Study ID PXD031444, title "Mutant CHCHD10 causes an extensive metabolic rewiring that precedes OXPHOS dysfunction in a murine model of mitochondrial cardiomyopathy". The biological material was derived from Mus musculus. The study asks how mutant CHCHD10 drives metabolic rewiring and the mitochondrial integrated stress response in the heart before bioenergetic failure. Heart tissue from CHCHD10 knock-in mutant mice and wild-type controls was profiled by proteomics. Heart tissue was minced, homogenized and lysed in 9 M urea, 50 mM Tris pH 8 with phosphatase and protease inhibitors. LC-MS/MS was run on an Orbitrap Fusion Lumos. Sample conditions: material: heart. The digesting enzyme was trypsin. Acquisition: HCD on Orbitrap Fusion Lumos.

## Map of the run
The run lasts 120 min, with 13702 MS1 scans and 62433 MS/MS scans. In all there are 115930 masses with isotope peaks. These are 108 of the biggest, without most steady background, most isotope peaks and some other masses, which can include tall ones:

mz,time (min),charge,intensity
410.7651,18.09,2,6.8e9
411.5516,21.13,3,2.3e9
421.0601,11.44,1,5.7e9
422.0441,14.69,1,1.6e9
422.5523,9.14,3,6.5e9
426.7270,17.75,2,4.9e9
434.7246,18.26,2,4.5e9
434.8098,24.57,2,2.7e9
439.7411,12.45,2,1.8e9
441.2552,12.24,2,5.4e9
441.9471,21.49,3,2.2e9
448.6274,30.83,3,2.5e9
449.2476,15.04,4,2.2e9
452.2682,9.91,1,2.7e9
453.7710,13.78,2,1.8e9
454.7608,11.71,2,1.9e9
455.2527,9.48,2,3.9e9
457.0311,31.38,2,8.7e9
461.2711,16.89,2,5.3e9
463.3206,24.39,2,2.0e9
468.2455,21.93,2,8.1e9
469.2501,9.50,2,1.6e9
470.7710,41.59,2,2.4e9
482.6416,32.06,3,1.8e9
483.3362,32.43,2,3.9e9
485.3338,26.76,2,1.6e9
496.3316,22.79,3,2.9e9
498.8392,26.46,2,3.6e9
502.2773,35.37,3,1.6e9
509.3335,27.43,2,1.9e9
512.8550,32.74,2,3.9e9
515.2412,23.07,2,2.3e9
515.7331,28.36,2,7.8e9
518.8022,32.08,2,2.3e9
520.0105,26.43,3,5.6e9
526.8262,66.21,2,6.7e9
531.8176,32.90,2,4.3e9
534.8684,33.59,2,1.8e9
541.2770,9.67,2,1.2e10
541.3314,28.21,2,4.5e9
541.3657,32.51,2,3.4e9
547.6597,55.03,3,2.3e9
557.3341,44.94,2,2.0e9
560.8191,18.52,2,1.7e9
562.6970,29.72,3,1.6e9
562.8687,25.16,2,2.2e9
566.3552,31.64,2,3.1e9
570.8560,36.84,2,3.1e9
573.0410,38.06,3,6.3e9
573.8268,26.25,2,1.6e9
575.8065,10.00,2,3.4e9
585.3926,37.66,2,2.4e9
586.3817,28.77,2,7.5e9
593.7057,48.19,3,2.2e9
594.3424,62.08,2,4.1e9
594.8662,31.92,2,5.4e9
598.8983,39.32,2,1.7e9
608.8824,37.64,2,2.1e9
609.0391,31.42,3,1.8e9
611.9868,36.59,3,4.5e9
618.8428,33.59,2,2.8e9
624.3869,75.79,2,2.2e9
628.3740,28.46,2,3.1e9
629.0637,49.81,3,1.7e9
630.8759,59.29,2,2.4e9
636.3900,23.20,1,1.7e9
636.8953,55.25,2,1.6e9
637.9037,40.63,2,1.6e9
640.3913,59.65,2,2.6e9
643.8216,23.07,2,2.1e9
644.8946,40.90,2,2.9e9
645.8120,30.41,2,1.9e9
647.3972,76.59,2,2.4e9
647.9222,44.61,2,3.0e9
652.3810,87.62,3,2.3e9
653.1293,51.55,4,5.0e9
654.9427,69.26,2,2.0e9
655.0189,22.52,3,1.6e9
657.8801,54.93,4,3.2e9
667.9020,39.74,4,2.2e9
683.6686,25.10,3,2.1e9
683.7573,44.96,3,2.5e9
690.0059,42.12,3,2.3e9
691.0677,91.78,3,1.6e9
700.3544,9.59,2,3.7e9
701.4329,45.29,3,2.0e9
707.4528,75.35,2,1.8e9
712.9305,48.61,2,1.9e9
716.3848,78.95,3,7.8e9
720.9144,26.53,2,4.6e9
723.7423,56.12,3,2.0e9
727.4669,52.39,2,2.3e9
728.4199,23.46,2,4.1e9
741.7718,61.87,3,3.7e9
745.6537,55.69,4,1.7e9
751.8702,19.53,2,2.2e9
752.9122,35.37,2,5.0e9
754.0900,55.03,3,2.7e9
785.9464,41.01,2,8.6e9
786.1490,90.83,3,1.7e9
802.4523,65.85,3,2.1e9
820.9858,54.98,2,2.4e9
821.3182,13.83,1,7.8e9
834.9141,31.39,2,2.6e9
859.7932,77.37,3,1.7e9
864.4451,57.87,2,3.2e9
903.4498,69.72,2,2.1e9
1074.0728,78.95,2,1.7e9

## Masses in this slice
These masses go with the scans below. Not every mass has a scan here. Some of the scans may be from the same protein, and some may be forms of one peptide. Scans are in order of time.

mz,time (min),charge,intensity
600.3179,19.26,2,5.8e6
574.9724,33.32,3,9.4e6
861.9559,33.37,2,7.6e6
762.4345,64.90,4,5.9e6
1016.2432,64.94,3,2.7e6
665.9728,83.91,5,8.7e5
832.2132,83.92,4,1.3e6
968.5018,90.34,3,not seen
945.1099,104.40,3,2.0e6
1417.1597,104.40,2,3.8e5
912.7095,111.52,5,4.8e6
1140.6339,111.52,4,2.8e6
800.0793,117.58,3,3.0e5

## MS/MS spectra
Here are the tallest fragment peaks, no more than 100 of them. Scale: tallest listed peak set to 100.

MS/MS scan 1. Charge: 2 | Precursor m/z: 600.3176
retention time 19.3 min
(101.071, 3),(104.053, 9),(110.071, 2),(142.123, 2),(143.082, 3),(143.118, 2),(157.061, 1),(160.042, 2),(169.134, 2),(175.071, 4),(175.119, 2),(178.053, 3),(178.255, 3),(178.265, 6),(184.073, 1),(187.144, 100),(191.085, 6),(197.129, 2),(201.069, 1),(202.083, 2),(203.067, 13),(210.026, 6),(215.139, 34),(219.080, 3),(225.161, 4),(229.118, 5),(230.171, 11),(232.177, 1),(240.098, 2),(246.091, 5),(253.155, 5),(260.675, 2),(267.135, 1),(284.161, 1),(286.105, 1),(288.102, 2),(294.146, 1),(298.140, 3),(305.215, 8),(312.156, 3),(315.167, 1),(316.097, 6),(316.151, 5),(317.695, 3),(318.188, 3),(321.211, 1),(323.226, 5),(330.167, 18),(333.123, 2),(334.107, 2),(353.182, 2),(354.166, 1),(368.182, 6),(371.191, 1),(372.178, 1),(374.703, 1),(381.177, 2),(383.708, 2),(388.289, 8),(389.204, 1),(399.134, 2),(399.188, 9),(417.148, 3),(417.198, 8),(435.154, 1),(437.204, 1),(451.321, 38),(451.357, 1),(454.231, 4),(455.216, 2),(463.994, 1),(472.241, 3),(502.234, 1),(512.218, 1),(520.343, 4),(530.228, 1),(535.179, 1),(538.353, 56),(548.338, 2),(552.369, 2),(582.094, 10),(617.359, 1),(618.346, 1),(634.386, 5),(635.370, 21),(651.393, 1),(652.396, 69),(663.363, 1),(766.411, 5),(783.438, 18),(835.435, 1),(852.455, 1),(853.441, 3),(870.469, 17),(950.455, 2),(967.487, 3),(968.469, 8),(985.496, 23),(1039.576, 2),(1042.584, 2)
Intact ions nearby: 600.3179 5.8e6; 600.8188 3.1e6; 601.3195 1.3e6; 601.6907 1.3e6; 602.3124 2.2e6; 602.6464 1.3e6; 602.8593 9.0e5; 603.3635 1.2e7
Fragment assignments: 451.321 y1+, 538.353 y2+, 652.396 y3+, 783.438 y4+, 870.469 y5+, 985.496 y6+, 215.139 b2+, 330.167 b3+, 417.198 b4+, 520.343 y2-H2O+, 634.386 y3-H2O+, 635.370 y3-NH3+, 766.411 y4-NH3+, 383.708 y4-NH3++, 852.455 y5-H2O+, 853.441 y5-NH3+, 967.487 y6-H2O+, 968.469 y6-NH3+, 197.129 b2-H2O+, 312.156 b3-H2O+, 399.188 b4-H2O+, 530.228 b5-H2O+, 187.144 a2+, 389.204 a4+, 175.071 int(DS-CO), 184.073 int(NS-H2O), 191.085 int(SM-CO), 201.069 int(SM-H2O), 202.083 int(NS), 203.067 int(DS), 219.080 int(SM), 229.118 int(LD), 246.091 int(MN), 298.140 int(LDS-H2O), 316.097 int(DSM-H2O), 316.151 int(LDS), 333.123 int(SMN), 334.107 int(DSM), 104.053 imm(M), 305.215 whole tag
Peptide call: TLDSMNSK[+304.2071], high
From: Glycogen [starch] synthase, muscle (Gys1, Q9Z1E4)

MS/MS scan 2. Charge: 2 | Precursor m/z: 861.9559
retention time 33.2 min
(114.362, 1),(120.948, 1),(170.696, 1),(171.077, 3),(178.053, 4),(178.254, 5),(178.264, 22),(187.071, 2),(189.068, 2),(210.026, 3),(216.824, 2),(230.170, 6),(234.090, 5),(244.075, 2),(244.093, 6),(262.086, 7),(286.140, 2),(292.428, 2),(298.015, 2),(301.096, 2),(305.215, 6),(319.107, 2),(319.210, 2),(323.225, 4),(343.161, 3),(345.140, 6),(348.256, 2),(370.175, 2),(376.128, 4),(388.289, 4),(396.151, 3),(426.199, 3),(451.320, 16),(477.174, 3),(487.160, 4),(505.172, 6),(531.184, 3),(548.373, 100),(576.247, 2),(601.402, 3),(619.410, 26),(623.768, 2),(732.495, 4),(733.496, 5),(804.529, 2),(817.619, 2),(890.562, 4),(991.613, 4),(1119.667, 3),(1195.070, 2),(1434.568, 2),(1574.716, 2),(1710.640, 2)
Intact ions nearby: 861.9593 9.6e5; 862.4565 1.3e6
Fragment assignments: 451.320 y1+, 548.373 y2+, 619.410 y3+, 732.495 y4+, 890.562 y6+, 991.613 y7+, 1119.667 y9+, 262.086 b2+, 319.107 b3+, 376.128 b4+, 505.172 b5+, 601.402 y3-H2O+, 244.075 b2-H2O+, 301.096 b3-H2O+, 487.160 b5-H2O+, 234.090 a2+, 477.174 a5+, 187.071 int(GE), 244.093 int(GGE), 286.140 int(GEV), 343.161 int(GGEV), 345.140 int(TGGE), 305.215 whole tag
Peptide call: C[+57.0215]TGGEVGATSALAPK[+304.2071], high
From: Large ribosomal subunit protein uL11 (Rpl12, P35979)

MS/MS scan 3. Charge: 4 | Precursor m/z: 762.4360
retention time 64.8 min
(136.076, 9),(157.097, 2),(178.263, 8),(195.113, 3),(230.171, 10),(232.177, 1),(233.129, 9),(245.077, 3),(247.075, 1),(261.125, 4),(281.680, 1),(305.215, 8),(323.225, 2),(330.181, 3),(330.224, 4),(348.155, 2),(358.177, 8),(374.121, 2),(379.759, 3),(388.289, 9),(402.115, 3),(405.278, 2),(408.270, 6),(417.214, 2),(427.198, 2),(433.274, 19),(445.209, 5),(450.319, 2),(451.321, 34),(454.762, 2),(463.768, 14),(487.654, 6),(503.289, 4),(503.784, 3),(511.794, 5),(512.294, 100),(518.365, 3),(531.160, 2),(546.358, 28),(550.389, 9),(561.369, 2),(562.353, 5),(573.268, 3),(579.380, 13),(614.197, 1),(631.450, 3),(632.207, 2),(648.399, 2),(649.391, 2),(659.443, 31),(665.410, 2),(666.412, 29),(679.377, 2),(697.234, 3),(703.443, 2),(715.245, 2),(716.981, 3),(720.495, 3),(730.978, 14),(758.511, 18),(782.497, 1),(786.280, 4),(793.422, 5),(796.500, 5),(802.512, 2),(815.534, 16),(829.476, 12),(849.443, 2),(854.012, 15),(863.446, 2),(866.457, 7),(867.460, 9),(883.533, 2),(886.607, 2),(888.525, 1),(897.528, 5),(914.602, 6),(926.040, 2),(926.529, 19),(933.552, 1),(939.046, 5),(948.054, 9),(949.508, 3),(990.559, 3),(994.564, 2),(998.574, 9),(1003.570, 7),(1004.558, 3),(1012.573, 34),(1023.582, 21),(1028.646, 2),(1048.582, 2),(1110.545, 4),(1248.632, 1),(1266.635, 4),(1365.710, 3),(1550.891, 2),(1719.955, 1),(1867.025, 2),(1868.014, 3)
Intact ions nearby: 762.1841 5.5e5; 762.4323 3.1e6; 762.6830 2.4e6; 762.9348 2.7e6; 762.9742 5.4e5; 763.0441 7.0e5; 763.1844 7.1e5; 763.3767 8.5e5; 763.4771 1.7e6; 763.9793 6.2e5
Fragment assignments: 451.321 y1+, 579.380 y2+, 666.412 y3+, 829.476 y4+, 926.529 y5+, 463.768 y5++, 1023.582 y6+, 512.294 y6++, 433.274 b1+, 546.358 b2+, 659.443 b3+, 758.511 b4+, 815.534 b5+, 914.602 b6+, 1028.646 b7+, 730.978 b8++, 796.500 b9++, 854.012 b10++, 897.528 b11++, 948.054 b12++, 1012.573 b13++, 561.369 y2-H2O+, 562.353 y2-NH3+, 281.680 y2-NH3++, 648.399 y3-H2O+, 649.391 y3-NH3+, 454.762 y5-H2O++, 503.289 y6-H2O++, 503.784 y6-NH3++, 888.525 b11-H2O++, 939.046 b12-H2O++, 1003.570 b13-H2O++, 405.278 a1+, 518.365 a2+, 631.450 a3+, 886.607 a6+, 157.097 int(VG), 195.113 int(PP), 233.129 int(PY-CO), 247.075 int(MD), 261.125 int(PY), 348.155 int(PYS), 358.177 int(PPY), 445.209 int(PPYS), 573.268 int(PPYSQ), 679.377 int(K[+304.2071]MD), 703.443 int(GVNK[+304.2071]), 793.422 int(NK[+304.2071]MD), 136.076 imm(Y), 305.215 whole tag
Peptide call: [+304.2071]-QLIVGVNK[+304.2071]MDSTEPPYSQK[+304.2071], high
From: Elongation factor 1-alpha 1 (Eef1a1, P10126)

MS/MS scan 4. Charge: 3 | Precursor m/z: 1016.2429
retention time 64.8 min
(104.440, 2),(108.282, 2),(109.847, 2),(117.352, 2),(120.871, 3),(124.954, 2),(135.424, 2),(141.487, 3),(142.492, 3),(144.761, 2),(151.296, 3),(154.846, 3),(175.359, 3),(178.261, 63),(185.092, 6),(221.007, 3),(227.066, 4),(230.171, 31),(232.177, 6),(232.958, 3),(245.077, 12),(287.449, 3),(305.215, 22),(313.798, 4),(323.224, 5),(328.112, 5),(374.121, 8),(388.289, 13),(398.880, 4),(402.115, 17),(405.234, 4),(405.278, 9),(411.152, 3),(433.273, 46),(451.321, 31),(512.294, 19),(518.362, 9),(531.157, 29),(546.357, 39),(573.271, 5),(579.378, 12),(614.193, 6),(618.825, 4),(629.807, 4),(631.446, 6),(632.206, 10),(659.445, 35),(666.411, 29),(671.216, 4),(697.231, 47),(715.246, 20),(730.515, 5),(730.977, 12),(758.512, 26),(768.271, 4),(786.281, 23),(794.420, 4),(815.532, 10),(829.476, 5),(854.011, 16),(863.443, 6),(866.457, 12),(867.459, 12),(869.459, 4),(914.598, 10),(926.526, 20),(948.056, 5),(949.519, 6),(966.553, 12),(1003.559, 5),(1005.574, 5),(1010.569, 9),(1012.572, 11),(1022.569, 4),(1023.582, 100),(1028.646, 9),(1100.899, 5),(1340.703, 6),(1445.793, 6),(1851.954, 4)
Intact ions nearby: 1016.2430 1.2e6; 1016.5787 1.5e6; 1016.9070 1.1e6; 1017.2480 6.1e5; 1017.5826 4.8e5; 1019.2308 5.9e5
Same neutral mass as scan 3, at another charge and at about the same time. Recurring here: scan 3's b13++, y1+, y2+, y3+, y4+, y5+, y6+ and y6++.
Fragment assignments: 451.321 y1+, 579.378 y2+, 666.411 y3+, 829.476 y4+, 926.526 y5+, 1023.582 y6+, 512.294 y6++, 1340.703 y9+, 433.273 b1+, 546.357 b2+, 659.445 b3+, 758.512 b4+, 815.532 b5+, 914.598 b6+, 1028.646 b7+, 730.977 b8++, 854.011 b10++, 948.056 b12++, 1012.572 b13++, 1005.574 y6-H2O+, 618.825 y8-NH3++, 1003.559 b13-H2O++, 405.278 a1+, 518.362 a2+, 631.446 a3+, 730.515 a4+, 1010.569 prec-NH3+++, 573.271 int(PPYSQ), 305.215 whole tag
Peptide call: [+304.2071]-QLIVGVNK[+304.2071]MDSTEPPYSQK[+304.2071], high
From: Elongation factor 1-alpha 1 (Eef1a1, P10126)

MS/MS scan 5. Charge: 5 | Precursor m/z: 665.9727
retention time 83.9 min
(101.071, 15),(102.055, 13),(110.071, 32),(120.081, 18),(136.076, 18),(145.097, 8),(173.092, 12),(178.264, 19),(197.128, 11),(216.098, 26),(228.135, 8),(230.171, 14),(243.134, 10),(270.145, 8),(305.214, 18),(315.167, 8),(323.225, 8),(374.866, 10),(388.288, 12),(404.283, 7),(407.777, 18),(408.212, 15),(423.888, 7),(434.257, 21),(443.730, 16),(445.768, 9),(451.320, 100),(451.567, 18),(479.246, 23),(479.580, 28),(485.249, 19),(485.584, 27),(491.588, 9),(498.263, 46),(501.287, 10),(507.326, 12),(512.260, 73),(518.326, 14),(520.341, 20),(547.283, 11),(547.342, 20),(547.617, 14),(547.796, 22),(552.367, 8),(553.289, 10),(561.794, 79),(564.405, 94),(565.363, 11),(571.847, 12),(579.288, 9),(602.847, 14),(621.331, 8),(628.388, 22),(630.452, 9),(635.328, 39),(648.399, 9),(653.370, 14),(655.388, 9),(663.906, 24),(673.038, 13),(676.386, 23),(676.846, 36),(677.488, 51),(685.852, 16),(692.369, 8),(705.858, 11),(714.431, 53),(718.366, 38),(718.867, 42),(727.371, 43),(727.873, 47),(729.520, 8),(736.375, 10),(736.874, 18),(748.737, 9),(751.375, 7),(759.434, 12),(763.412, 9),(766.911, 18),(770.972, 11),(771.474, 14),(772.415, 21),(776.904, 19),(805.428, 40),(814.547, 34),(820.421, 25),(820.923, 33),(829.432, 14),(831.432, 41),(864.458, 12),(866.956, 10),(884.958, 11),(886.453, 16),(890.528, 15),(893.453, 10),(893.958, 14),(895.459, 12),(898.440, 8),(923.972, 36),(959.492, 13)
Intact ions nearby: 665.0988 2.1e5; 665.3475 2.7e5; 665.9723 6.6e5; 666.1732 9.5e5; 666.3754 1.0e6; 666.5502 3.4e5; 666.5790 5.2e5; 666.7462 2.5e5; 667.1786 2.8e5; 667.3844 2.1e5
Fragment assignments: 451.320 y1+, 564.405 y2+, 677.488 y3+, 814.547 y4+, 407.777 y4++, 507.326 y6++, 571.847 y7++, 628.388 y8++, 663.906 y9++, 714.431 y10++, 770.972 y11++, 518.326 b3+, 655.388 b4+, 408.212 b5++, 886.453 b6+, 443.730 b6++, 512.260 b7++, 561.794 b8++, 374.866 b8+++, 635.328 b9++, 423.888 b9+++, 685.852 b10++, 736.375 b11++, 829.432 b13++, 553.289 b13+++, 893.453 b14++, 676.846 b10-H2O++, 727.371 b11-H2O++, 776.904 b12-H2O++, 820.421 b13-H2O++, 145.097 int(TA-CO), 173.092 int(TA), 216.098 int(SQ), 243.134 int(IE), 315.167 int(VSQ), 485.249 int(HVFT), 101.071 imm(Q), 102.055 imm(E), 110.071 imm(H), 120.081 imm(F), 305.214 whole tag, 727.873 b11-H2O++ 13C, 736.874 b11++ 13C, 771.474 y11++ 13C, 820.923 b13-H2O++ 13C, 893.958 b14++ 13C
Peptide call: [+304.2071]-AAAHC[+57.0215]AHVFTTVSQITAIEAQHLLK[+304.2071], high
From: Glycogen [starch] synthase, muscle (Gys1, Q9Z1E4)

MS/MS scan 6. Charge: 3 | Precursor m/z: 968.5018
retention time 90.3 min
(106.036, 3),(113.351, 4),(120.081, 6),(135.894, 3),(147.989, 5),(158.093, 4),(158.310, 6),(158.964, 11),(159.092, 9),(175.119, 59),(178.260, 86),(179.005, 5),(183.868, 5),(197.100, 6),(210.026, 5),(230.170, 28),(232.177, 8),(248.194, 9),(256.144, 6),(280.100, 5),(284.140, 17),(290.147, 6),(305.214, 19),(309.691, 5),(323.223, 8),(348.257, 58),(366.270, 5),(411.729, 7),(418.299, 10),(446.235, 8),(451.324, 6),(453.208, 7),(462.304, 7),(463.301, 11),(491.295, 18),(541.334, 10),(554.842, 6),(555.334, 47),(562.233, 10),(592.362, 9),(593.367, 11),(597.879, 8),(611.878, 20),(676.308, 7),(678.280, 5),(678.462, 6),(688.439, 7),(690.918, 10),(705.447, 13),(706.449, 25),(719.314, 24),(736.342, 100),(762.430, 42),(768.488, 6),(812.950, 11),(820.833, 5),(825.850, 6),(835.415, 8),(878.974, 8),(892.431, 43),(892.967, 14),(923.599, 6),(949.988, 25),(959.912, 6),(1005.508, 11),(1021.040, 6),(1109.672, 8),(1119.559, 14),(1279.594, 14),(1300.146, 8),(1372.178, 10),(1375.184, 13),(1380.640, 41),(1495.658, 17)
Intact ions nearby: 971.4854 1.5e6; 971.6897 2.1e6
Fragment assignments: 175.119 y1+, 290.147 y2+, 453.208 y3+, 736.342 y5+, 835.415 y6+, 892.431 y7+, 1005.508 y8+, 1119.559 y9+, 1279.594 y10+, 1380.640 y11+, 1495.658 y12+, 491.295 b1+, 923.599 b2+, 462.304 b2++, 1109.672 b4+, 555.334 b4++, 611.878 b5++, 762.430 b7++, 812.950 b8++, 892.967 b9++, 949.988 b10++, 158.093 y1-NH3+, 719.314 y5-NH3+, 463.301 a1+, 256.144 int(PW-CO), 284.140 int(PW), 562.233 int(PWYD), 159.092 imm(W), 305.214 whole tag
Peptide call: [+304.2071]-WK[+304.2071]GELWDTC[+57.0215]NIGVPWYDR, high
From: Glycogen [starch] synthase, muscle (Gys1, Q9Z1E4)

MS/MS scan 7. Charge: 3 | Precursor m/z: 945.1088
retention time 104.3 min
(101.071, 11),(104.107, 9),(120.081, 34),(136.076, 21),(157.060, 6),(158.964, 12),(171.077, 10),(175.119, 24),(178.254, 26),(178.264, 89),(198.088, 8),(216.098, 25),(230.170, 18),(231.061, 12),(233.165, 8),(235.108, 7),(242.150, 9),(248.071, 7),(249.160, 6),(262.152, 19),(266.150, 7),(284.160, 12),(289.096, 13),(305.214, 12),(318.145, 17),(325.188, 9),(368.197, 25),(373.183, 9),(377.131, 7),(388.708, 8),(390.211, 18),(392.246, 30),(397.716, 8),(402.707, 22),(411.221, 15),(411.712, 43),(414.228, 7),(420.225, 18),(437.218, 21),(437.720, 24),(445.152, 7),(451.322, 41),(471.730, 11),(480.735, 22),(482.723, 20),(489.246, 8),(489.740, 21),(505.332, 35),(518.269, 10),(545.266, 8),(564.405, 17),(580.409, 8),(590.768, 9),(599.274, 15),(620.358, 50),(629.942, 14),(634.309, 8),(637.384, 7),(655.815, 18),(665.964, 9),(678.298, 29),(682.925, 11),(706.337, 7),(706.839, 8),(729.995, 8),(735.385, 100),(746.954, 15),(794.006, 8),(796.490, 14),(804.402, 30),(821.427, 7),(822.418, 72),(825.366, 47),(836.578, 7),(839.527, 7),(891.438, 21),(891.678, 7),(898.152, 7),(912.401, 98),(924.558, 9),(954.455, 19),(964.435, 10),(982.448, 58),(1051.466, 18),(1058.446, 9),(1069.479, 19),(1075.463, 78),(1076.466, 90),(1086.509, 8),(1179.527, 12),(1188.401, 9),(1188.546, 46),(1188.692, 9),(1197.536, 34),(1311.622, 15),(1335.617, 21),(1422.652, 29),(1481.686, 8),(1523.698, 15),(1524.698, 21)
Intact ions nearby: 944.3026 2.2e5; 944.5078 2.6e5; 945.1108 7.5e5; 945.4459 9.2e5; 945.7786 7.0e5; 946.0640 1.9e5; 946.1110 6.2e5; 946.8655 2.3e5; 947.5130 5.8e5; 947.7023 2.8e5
Fragment assignments: 175.119 y1+, 262.152 y2+, 390.211 y3+, 518.269 y4+, 678.298 y5+, 825.366 y6+, 912.401 y7+, 1075.463 y8+, 1188.546 y9+, 1335.617 y10+, 1422.652 y11+, 1523.698 y12+, 392.246 b1+, 505.332 b2+, 620.358 b3+, 735.385 b4+, 822.418 b5+, 982.448 b6+, 1069.479 b7+, 1197.536 b8+, 373.183 y3-NH3+, 1058.446 y8-NH3+, 804.402 b5-H2O+, 964.435 b6-H2O+, 1051.466 b7-H2O+, 1179.527 b8-H2O+, 1481.686 b11-NH3+, 954.455 a6+, 198.088 int(SQ-H2O), 216.098 int(SQ), 231.061 int(DD), 235.108 int(SF), 242.150 int(QL), 248.071 int(SC[+57.0215]), 289.096 int(C[+57.0215]Q), 101.071 imm(Q), 120.081 imm(F), 136.076 imm(Y), 305.214 whole tag, 1076.466 y8+ 13C, 1524.698 y12+ 13C
Peptide call: [+304.2071]-SLDDSC[+57.0215]SQLTSFLYSFC[+57.0215]QQSR, high
From: Glycogen [starch] synthase, muscle (Gys1, Q9Z1E4)

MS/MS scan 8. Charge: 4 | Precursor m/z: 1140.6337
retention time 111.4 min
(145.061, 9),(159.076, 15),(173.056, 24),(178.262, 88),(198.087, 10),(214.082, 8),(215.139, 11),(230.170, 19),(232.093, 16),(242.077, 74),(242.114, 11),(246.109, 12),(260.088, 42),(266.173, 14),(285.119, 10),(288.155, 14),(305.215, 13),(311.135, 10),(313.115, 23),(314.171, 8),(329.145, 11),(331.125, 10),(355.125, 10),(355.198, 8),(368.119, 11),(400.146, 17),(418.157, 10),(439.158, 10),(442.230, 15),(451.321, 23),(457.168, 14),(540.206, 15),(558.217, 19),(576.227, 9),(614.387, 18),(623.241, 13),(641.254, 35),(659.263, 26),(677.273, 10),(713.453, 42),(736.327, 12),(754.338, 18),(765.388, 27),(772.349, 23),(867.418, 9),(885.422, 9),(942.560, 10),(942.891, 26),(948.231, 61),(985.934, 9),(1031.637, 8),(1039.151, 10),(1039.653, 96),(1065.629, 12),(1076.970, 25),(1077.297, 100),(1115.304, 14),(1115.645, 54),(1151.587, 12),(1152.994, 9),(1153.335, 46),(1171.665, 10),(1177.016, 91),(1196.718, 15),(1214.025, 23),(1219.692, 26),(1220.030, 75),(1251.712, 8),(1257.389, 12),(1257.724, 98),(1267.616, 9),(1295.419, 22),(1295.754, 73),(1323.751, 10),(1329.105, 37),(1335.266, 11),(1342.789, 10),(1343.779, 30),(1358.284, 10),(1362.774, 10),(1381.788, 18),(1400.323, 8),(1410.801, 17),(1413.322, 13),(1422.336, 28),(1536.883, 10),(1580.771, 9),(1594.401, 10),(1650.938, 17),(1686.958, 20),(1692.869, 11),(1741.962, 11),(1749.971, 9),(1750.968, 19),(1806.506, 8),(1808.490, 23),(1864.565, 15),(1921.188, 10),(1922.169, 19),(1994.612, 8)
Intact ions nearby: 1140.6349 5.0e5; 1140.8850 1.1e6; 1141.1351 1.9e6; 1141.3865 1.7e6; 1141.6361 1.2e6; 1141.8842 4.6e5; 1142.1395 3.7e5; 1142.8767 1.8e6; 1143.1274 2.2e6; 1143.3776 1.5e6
Fragment assignments: 451.321 y1+, 614.387 y2+, 713.453 y3+, 1039.653 y12++, 948.231 y19+++, 985.934 y20+++, 1076.970 y22+++, 1115.304 y23+++, 1152.994 y24+++, 1219.692 y26+++, 1257.389 y27+++, 173.056 b2+, 260.088 b3+, 331.125 b4+, 418.157 b5+, 576.227 b7+, 677.273 b8+, 1413.322 y19-NH3++, 242.077 b3-H2O+, 313.115 b4-H2O+, 400.146 b5-H2O+, 457.168 b6-H2O+, 558.217 b7-H2O+, 659.263 b8-H2O+, 772.349 b9-H2O+, 145.061 a2+, 232.093 a3+, 246.109 int(SAS), 314.171 int(LEA), 305.215 whole tag, 1115.645 y23+++ 13C, 1220.030 y26+++ 13C
Peptide call: DGSASGTTLLEALDC[+57.0215]ILPPTRPTDK[+304.2071]PLRLPLQDVYK[+304.2071], fairly high
From: Elongation factor 1-alpha 1 (Eef1a1, P10126)

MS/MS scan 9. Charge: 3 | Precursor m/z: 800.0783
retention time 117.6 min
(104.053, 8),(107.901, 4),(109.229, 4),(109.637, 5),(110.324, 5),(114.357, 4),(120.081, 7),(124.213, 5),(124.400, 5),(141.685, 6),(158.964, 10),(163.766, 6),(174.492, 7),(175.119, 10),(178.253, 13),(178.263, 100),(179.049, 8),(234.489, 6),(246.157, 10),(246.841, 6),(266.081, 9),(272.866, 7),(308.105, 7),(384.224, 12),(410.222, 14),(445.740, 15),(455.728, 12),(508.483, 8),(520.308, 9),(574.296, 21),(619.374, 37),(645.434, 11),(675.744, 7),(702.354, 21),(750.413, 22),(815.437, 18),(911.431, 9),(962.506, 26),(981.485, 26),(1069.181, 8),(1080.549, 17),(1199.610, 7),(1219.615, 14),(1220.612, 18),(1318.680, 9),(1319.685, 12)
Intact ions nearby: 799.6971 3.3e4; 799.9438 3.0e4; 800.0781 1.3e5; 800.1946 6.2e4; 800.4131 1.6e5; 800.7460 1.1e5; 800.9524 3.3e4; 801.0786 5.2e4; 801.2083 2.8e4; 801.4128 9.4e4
Fragment assignments: 175.119 y1+, 246.157 y2+, 574.296 y5+, 702.354 y6+, 815.437 y7+, 962.506 y8+, 1219.615 y10+, 1318.680 y11+, 520.308 b2+, 619.374 b3+, 750.413 b4+, 981.485 b6+, 1080.549 b7+, 1199.610 prec++, 104.053 imm(M), 120.081 imm(F), 1220.612 y10+ 13C, 1319.685 y11+ 13C
Peptide call: [+304.2071]-NTVMC[+57.0215]AVVEQFLQAEQAR, high
From: E3 ubiquitin/ISG15 ligase TRIM25 (Trim25, Q61510)

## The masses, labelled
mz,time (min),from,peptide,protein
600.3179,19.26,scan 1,TLDSMNSK[+304.2071],Gys1
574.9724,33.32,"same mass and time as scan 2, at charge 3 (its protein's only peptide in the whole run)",C[+57.0215]TGGEVGATSALAPK[+304.2071],Rpl12 (rests on one peptide)
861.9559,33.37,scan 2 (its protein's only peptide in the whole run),C[+57.0215]TGGEVGATSALAPK[+304.2071],Rpl12 (rests on one peptide)
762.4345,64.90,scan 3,[+304.2071]-QLIVGVNK[+304.2071]MDSTEPPYSQK[+304.2071],Eef1a1
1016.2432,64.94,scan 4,[+304.2071]-QLIVGVNK[+304.2071]MDSTEPPYSQK[+304.2071],Eef1a1
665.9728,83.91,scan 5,[+304.2071]-AAAHC[+57.0215]AHVFTTVSQITAIEAQHLLK[+304.2071],Gys1
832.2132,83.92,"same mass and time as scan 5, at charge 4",[+304.2071]-AAAHC[+57.0215]AHVFTTVSQITAIEAQHLLK[+304.2071],Gys1
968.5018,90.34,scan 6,[+304.2071]-WK[+304.2071]GELWDTC[+57.0215]NIGVPWYDR,Gys1
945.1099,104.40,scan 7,[+304.2071]-SLDDSC[+57.0215]SQLTSFLYSFC[+57.0215]QQSR,Gys1
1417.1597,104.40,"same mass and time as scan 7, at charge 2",[+304.2071]-SLDDSC[+57.0215]SQLTSFLYSFC[+57.0215]QQSR,Gys1
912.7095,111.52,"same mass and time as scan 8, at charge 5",DGSASGTTLLEALDC[+57.0215]ILPPTRPTDK[+304.2071]PLRLPLQDVYK[+304.2071],Eef1a1
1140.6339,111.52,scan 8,DGSASGTTLLEALDC[+57.0215]ILPPTRPTDK[+304.2071]PLRLPLQDVYK[+304.2071],Eef1a1
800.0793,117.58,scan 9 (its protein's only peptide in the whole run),[+304.2071]-NTVMC[+57.0215]AVVEQFLQAEQAR,Trim25 (rests on one peptide)

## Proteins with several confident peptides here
- Scans 1, 5, 6 and 7: 4 peptides of Glycogen [starch] synthase, muscle (Gys1, Q9Z1E4). These scans cover residues 90-97, 129-146, 247-271 and 559-579 of its 738 residues.
- Scans 3, 4 and 8: 2 peptides of Elongation factor 1-alpha 1 (Eef1a1, P10126). These scans cover residues 147-165 and 220-255 of its 462 residues.